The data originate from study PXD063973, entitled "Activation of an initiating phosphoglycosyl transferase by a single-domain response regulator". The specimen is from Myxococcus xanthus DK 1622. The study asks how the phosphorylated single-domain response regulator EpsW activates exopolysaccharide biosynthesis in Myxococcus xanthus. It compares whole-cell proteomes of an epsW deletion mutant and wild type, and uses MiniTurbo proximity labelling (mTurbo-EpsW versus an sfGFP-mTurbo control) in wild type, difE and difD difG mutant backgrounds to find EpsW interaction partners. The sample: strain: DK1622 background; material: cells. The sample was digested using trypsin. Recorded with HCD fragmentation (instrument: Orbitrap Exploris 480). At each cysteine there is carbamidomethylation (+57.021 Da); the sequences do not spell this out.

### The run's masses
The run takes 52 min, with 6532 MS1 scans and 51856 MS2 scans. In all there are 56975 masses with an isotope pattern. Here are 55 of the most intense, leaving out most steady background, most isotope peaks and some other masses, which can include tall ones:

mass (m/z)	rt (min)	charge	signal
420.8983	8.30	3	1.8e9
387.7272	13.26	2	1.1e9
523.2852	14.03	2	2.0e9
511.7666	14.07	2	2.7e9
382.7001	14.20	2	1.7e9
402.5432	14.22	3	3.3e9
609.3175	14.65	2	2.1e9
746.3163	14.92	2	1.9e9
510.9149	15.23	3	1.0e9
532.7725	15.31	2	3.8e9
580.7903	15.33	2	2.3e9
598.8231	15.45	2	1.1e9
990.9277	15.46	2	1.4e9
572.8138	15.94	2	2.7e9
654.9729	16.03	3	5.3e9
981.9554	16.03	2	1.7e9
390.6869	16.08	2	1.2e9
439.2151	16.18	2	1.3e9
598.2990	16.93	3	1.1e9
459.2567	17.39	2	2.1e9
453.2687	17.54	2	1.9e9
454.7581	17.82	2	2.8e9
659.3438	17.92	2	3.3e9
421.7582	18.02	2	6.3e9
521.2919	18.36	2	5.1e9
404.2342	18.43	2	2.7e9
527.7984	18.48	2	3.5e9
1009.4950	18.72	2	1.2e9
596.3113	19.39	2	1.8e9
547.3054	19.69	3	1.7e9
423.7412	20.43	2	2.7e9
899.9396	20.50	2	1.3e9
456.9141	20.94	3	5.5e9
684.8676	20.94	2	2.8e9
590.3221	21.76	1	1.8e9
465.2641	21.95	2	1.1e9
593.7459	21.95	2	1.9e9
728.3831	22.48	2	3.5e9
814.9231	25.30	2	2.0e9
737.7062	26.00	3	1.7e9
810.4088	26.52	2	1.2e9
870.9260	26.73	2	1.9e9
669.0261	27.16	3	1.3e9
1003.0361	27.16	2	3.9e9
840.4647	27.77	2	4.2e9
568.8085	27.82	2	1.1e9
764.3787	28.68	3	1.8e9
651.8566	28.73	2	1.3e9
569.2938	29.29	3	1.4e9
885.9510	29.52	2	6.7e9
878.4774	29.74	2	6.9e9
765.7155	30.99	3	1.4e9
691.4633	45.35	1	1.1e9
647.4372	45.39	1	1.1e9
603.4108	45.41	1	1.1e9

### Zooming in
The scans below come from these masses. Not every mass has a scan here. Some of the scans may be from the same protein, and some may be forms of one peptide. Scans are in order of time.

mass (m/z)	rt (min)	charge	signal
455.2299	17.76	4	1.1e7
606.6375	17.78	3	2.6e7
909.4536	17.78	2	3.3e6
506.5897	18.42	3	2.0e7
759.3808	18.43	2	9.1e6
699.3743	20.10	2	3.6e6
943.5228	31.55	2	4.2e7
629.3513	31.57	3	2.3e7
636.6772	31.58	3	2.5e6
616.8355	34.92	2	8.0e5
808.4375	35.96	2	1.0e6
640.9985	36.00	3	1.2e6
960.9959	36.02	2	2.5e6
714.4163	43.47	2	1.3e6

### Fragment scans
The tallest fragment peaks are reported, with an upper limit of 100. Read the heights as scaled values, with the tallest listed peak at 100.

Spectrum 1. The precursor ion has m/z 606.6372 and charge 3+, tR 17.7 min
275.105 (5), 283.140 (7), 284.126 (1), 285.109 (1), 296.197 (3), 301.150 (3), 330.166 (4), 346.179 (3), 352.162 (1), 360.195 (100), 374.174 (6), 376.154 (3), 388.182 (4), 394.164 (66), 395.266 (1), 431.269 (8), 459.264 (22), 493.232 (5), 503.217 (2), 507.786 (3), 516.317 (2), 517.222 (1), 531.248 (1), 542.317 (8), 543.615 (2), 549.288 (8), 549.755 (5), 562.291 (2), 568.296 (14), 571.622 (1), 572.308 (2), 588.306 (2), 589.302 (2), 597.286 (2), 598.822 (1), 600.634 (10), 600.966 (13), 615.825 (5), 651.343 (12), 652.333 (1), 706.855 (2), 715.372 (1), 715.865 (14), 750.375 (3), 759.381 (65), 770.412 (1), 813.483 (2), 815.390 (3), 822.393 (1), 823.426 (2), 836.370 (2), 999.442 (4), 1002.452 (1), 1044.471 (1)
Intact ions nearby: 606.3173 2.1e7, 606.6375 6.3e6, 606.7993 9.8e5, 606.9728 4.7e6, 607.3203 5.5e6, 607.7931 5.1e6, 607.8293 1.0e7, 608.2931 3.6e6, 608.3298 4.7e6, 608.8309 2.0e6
Marked peaks:
516.317 → y4
507.786 → y8^2
572.308 → y9^2
615.825 → y10^2
651.343 → y11^2
715.865 → y12^2
759.381 → y13^2
823.426 → y14^2
549.288 → y14^3
568.296 → y15^3
301.150 → b3
388.182 → b4
517.222 → b5
822.393 → b15^2
770.412 → y6-17
706.855 → y12-18^2
750.375 → y13-18^2
283.140 → b3-18
284.126 → b3-17
600.634 → parent-18^3
600.966 → parent-17^3
Candidates, best first: {"DGKSEASENIRDIVER": "99%"}
From: Carbonic anhydrase (MXAN_0617, Q1DEN8)

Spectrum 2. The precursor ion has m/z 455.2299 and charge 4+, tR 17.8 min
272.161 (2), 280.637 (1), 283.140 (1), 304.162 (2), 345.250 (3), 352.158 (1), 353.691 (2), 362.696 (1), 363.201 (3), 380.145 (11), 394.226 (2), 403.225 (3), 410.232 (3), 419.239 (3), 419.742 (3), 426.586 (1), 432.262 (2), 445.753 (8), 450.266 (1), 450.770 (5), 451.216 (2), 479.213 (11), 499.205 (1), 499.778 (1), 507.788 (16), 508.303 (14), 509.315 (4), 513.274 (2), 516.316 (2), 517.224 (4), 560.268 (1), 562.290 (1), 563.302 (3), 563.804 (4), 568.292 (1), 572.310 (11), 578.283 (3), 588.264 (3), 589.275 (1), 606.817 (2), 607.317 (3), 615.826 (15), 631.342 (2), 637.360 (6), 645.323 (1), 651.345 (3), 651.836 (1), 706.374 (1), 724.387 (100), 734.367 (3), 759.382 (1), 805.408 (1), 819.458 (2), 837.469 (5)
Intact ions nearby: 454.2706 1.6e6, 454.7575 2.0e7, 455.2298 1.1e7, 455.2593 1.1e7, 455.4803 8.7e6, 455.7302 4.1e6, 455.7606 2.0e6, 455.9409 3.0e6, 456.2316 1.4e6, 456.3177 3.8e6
The same neutral mass as scan 1, in a different charge state and at about the same time. Shared peaks include scan 1's b5, y4, y8^2, y9^2, y10^2, y11^2, y13^2 and y15^3.
Marked peaks:
304.162 → y2
516.316 → y4
631.342 → y5
394.226 → y6^2
450.770 → y7^2
507.788 → y8^2
572.310 → y9^2
615.826 → y10^2
651.345 → y11^2
759.382 → y13^2
568.292 → y15^3
517.224 → b5
588.264 → b6
563.302 → y9-18^2
606.817 → y10-18^2
607.317 → y10-17^2
283.140 → b3-18
560.268 → a6
563.804 → y9-18^2+i
Candidates, best first: {"DGKSEASENIRDIVER": "99%"}
From: Carbonic anhydrase (MXAN_0617, Q1DEN8)
Looks chimeric with: ALSEYVVK (2+), giving b3 272.161, y3 345.250, y5 637.360, y6 724.387, y7 837.469

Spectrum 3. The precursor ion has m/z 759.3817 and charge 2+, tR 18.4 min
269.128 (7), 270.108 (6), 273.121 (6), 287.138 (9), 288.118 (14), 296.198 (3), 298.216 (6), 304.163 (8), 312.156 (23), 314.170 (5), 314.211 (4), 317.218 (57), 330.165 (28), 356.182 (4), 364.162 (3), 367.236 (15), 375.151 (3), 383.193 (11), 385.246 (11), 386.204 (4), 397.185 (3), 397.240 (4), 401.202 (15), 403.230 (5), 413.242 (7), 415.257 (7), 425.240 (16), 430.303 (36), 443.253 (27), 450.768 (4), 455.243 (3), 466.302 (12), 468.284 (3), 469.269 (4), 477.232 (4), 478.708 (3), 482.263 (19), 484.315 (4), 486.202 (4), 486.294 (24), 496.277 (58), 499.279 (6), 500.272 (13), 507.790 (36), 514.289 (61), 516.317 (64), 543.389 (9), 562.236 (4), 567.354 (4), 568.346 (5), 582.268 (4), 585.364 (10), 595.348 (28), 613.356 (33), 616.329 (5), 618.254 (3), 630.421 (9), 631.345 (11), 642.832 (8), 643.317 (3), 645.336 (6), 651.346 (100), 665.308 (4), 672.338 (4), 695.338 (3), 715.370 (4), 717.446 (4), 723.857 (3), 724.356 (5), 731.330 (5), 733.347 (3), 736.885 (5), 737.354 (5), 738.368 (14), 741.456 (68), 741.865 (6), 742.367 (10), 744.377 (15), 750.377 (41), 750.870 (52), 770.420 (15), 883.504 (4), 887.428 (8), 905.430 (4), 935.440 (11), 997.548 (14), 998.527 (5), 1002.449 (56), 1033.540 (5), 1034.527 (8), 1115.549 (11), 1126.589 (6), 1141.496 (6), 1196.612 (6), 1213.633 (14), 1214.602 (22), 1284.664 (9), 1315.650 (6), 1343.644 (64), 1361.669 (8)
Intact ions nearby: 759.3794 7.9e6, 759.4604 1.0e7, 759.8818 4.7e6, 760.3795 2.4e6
Relative to scan 1, the neutral mass is about 300.14 Da lighter. Shared peaks include that scan's y4, y8^2 and y11^2. Shifted by that mass, divided by the ion's charge: that scan's b15^2 to 672.338 (b12^2 here).
Marked peaks:
304.163 → y2
403.230 → y3
516.317 → y4
631.345 → y5
450.768 → y7^2
507.790 → y8^2
651.346 → y11^2
288.118 → b3
375.151 → b4
731.330 → b7
887.428 → b8
1002.449 → b9
1115.549 → b10
1214.602 → b11
1343.644 → b12
672.338 → b12^2
287.138 → y2-17
386.204 → y3-17
770.420 → y6-17
883.504 → y7-17
997.548 → y8-17
1126.589 → y9-17
1213.633 → y10-17
1284.664 → y11-17
642.832 → y11-17^2
270.108 → b3-18
1196.612 → b11-18
1315.650 → a12
750.377 → parent-18^2
750.870 → parent-17^2
Candidates, best first: {"SEASENIRDIVER": "99%"}
From: Carbonic anhydrase (MXAN_0617, Q1DEN8)

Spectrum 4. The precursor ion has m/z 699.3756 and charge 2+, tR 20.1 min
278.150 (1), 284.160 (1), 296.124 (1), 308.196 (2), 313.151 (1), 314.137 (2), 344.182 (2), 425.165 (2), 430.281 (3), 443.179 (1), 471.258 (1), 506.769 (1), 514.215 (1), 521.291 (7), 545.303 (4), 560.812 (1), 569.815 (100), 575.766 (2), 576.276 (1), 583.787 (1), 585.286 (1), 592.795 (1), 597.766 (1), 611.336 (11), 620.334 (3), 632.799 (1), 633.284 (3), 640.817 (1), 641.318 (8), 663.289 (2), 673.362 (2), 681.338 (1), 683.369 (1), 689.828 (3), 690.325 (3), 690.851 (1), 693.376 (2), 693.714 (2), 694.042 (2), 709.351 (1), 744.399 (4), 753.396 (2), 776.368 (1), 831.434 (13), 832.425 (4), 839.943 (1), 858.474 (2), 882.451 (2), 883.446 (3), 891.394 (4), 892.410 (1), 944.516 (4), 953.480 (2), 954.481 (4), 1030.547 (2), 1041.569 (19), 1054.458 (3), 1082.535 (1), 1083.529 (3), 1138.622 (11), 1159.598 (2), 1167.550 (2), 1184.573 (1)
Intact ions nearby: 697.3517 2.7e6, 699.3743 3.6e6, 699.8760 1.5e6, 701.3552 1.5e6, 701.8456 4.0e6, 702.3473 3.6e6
Marked peaks:
430.281 → y4
545.303 → y5
673.362 → y6
744.399 → y7
831.434 → y8
944.516 → y9
1041.569 → y10
521.291 → y10^2
1138.622 → y11
569.815 → y11^2
620.334 → y12^2
560.812 → y11-18^2
611.336 → y12-18^2
308.196 → internal PPI
Candidates, best first: {"ASTPPISAQDALAR": "99%"}
From: Carbonic anhydrase (MXAN_0617, Q1DEN8)

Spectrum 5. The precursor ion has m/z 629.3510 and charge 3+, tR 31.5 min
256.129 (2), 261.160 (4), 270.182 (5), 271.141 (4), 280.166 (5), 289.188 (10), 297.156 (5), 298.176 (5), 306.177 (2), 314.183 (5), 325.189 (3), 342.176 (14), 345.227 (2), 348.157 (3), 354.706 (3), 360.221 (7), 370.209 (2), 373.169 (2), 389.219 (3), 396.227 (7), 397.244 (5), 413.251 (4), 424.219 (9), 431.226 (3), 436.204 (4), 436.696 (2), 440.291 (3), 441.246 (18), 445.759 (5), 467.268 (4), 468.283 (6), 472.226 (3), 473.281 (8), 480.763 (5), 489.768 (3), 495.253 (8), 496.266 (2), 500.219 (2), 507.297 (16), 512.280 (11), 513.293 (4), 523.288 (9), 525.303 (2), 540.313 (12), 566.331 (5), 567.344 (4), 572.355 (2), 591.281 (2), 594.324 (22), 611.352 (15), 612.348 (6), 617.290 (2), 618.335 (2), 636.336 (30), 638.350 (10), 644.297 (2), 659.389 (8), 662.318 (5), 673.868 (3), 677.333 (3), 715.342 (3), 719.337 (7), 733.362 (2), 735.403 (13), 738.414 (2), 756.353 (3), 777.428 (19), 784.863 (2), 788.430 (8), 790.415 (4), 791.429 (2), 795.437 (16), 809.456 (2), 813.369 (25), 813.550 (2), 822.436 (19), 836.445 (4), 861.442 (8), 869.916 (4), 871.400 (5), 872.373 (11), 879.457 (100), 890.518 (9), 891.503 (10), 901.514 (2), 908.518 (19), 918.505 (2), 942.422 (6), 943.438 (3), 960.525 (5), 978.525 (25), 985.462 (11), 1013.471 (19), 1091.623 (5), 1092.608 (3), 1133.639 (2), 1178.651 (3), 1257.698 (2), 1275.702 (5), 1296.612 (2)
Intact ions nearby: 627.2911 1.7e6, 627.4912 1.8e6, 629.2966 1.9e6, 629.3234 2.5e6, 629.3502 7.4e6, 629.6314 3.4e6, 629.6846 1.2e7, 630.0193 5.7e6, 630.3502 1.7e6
Marked peaks:
289.188 → y3
360.221 → y4
507.297 → y5
636.336 → y6
735.403 → y7
822.436 → y8
879.457 → y9
978.525 → y10
489.768 → y10^2
1091.623 → y11
1178.651 → y12
1275.702 → y13
638.350 → y13^2
673.868 → y14^2
342.176 → b4
441.246 → b5
540.313 → b6
611.352 → b7
795.437 → b9
908.518 → b10
861.442 → y9-18
431.226 → y9-18^2
960.525 → y10-18
480.763 → y10-18^2
1257.698 → y13-18
424.219 → b5-17
523.288 → b6-17
594.324 → b7-17
777.428 → b9-18
890.518 → b10-18
891.503 → b10-17
1133.639 → b13-18
314.183 → a4
413.251 → a5
256.129 → internal APS
270.182 → internal VVA
271.141 → internal GNV
280.166 → internal PSL-18
298.176 → internal PSL
348.157 → internal EFA
370.209 → internal GNVV
373.169 → internal GSVE
397.244 → internal PSLV
Candidates, best first: {"VAGNVVAPSLVGSVEFAAAK": "99%"}
From: Carbonic anhydrase (MXAN_0617, Q1DEN8)

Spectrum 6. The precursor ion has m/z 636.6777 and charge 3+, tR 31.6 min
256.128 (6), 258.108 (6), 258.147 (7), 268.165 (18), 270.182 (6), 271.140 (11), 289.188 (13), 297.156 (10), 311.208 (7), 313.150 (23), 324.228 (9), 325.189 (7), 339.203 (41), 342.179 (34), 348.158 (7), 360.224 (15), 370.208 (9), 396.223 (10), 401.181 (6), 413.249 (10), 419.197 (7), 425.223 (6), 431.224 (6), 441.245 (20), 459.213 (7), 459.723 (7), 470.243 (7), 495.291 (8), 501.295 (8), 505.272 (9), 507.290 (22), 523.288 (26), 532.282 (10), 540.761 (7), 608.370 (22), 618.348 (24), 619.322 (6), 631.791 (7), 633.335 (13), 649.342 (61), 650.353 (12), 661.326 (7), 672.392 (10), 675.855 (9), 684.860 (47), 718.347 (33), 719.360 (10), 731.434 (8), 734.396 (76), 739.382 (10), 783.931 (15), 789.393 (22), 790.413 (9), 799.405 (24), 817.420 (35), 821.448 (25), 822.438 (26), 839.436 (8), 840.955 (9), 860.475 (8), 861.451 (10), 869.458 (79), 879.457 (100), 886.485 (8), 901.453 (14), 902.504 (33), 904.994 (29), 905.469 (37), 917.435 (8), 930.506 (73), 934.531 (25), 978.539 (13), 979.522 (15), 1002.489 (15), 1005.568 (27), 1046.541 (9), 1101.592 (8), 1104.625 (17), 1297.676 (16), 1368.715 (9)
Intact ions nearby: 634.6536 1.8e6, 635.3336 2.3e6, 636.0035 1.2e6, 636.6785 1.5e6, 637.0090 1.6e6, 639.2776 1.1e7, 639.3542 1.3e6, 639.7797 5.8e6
Marked peaks: no assignments
Candidates, best first: no peptide assigned

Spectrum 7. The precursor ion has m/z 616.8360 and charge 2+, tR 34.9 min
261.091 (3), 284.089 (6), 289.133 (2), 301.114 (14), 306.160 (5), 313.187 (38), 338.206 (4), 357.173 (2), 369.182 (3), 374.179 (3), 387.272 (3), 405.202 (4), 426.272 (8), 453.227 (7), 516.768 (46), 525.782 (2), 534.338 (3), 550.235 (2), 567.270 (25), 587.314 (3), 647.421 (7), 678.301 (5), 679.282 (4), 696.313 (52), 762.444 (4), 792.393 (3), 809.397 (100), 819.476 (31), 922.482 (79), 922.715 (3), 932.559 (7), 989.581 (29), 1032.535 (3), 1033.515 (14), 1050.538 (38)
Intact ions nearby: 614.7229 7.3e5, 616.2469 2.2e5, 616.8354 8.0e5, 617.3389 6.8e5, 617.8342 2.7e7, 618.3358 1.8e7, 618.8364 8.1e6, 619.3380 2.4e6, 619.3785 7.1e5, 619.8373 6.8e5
Marked peaks:
387.272 → y3
534.338 → y4
647.421 → y5
762.444 → y6
819.476 → y7
932.559 → y8
989.581 → y9
301.114 → b3
284.089 → b3-17
Candidates, best first: {"DQGLGDLFVIR": "99%"}
From: Carbonic anhydrase (MXAN_0617, Q1DEN8)

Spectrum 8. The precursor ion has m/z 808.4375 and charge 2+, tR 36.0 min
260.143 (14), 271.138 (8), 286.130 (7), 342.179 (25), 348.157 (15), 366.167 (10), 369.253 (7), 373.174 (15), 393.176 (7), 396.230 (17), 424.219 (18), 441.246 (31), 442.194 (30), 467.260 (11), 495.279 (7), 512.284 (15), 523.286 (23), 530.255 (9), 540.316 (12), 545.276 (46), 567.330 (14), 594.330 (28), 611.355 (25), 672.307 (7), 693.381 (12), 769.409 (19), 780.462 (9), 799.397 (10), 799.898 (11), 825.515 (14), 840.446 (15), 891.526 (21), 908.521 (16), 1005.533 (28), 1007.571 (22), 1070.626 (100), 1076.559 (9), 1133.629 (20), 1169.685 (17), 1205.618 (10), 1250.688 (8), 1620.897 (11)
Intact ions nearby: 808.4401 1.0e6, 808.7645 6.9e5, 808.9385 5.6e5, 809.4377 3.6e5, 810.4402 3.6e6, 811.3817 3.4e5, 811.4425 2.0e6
Against scan 5, the neutral mass is about 270.17 Da lighter. Recurring here: scan 5's b4, b5, b6, b7 and b10. Shifted by that mass: scan 5's y6 to 366.167 (y3 here), y13 to 1005.533 (y10 here).
Marked peaks:
366.167 → y3
1005.533 → y10
1076.559 → y11
342.179 → b4
441.246 → b5
540.316 → b6
611.355 → b7
908.521 → b10
1007.571 → b11
1250.688 → b14
348.157 → y3-18
424.219 → b5-17
523.286 → b6-17
594.330 → b7-17
1133.629 → b13-18
271.138 → internal GNV
373.174 → internal GSVE
Candidates, best first: {"VAGNVVAPSLVGSVEFA": "90%"}
From: Carbonic anhydrase (MXAN_0617, Q1DEN8)

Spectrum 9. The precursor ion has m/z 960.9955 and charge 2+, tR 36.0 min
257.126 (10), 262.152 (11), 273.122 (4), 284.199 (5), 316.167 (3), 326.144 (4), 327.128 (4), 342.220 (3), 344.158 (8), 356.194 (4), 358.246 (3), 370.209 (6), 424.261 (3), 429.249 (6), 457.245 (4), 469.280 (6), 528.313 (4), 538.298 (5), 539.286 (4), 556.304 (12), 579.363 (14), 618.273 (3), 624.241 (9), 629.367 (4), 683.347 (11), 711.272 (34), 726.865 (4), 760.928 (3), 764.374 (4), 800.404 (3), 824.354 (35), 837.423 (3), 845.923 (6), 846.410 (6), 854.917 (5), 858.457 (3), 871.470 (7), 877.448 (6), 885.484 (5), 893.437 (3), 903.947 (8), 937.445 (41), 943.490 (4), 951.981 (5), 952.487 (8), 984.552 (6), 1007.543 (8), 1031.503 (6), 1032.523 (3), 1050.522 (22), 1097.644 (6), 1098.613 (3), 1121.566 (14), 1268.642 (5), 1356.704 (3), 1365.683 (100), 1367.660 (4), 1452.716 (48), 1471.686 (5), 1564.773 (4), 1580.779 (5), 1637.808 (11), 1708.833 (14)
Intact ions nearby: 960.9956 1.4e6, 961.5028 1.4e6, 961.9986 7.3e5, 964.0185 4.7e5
Marked peaks:
262.152 → y2
624.241 → y5
711.272 → y6
824.354 → y7
937.445 → y8
1050.522 → y9
1121.566 → y10
1268.642 → y11
1365.683 → y12
683.347 → y12^2
1452.716 → y13
726.865 → y13^2
1580.779 → y14
1637.808 → y15
1708.833 → y16
854.917 → y16^2
284.199 → b3
469.280 → b5
556.304 → b6
871.470 → b9
984.552 → b10
1097.644 → b11
1032.523 → y9-18
845.923 → y16-18^2
846.410 → y16-17^2
538.298 → b6-18
539.286 → b6-17
528.313 → a6
951.981 → parent-18^2
952.487 → parent-17^2
257.126 → internal AGQ
273.122 → internal GQS
316.167 → internal PFA
344.158 → internal AGQS
356.194 → internal VAGQ
429.249 → internal PFAI
Candidates, best first: {"LVAGQSPFAIILSCSDSR": "99%"}
From: Carbonic anhydrase (MXAN_0617, Q1DEN8)

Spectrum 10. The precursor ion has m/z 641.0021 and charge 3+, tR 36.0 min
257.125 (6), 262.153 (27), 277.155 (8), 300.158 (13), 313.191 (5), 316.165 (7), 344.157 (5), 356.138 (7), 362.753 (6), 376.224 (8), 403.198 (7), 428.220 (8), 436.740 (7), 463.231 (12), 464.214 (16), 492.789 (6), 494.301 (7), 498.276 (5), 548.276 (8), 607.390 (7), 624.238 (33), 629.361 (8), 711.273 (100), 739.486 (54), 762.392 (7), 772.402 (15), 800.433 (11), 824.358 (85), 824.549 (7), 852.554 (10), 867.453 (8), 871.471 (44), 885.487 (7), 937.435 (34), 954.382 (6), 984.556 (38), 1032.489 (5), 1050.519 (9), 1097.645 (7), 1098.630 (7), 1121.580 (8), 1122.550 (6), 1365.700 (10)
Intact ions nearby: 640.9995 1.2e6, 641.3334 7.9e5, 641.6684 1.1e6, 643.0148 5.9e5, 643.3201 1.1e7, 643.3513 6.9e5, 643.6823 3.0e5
Same neutral mass as scan 9, in a different charge state and at about the same time. Shared peaks include that scan's y2, y5, y6, y7, y8, y9, y10 and y12.
Marked peaks:
262.153 → y2
464.214 → y4
624.238 → y5
711.273 → y6
356.138 → y6^2
824.358 → y7
937.435 → y8
1050.519 → y9
1121.580 → y10
1365.700 → y12
800.433 → b8
871.471 → b9
984.556 → b10
1097.645 → b11
257.125 → internal AGQ
316.165 → internal PFA
344.157 → internal AGQS
403.198 → internal SPFA
Candidates, best first: {"LVAGQSPFAIILSCSDSR": "99%"}
From: Carbonic anhydrase (MXAN_0617, Q1DEN8)

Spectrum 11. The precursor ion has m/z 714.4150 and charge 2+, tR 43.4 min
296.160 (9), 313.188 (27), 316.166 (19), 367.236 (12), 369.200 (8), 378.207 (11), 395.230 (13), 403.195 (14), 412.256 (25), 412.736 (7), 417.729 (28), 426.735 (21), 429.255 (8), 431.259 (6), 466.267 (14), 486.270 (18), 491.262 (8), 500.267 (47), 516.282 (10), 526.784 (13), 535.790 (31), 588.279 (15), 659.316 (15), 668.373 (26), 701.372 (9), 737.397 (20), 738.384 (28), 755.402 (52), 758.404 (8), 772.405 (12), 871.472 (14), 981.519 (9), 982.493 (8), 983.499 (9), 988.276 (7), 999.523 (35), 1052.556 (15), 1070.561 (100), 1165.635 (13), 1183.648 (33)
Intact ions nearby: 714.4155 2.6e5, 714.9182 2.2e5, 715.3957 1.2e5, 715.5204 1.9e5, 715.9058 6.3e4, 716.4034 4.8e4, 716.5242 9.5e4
Marked peaks:
313.188 → b3
412.256 → b4
668.373 → b7
755.402 → b8
999.523 → b10
1070.561 → b11
1183.648 → b12
296.160 → b3-17
395.230 → b4-17
466.267 → b5-17
737.397 → b8-18
738.384 → b8-17
981.519 → b10-18
982.493 → b10-17
1052.556 → b11-18
1165.635 → b12-18
316.166 → internal PFA
403.195 → internal SPFA
983.499 → b10-17+i
Candidates, best first: {"QALVAGQSPFAIIL": "99%"}
From: Carbonic anhydrase (MXAN_0617, Q1DEN8)

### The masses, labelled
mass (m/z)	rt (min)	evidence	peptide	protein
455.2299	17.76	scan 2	DGKSEASENIRDIVER	Carbonic anhydrase (Q1DEN8)
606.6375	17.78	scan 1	DGKSEASENIRDIVER	Carbonic anhydrase (Q1DEN8)
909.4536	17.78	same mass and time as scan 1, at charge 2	DGKSEASENIRDIVER	Carbonic anhydrase (Q1DEN8)
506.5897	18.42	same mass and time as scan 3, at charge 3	SEASENIRDIVER	Carbonic anhydrase (Q1DEN8)
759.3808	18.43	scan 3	SEASENIRDIVER	Carbonic anhydrase (Q1DEN8)
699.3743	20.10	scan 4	ASTPPISAQDALAR	Carbonic anhydrase (Q1DEN8)
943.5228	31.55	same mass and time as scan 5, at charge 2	VAGNVVAPSLVGSVEFAAAK	Carbonic anhydrase (Q1DEN8)
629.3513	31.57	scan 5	VAGNVVAPSLVGSVEFAAAK	Carbonic anhydrase (Q1DEN8)
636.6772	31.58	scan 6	unlabelled	-
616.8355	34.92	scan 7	DQGLGDLFVIR	Carbonic anhydrase (Q1DEN8)
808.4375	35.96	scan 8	VAGNVVAPSLVGSVEFA	Carbonic anhydrase (Q1DEN8)
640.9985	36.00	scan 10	LVAGQSPFAIILSCSDSR	Carbonic anhydrase (Q1DEN8)
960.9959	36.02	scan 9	LVAGQSPFAIILSCSDSR	Carbonic anhydrase (Q1DEN8)
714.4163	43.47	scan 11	QALVAGQSPFAIIL	Carbonic anhydrase (Q1DEN8)

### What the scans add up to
- Scans 1, 2, 3, 4, 5, 7, 8, 9, 10 and 11: 8 peptides of Carbonic anhydrase (MXAN_0617, Q1DEN8). These scans cover residues 4-17, 42-61, 69-99 and 125-140 of its 213 residues.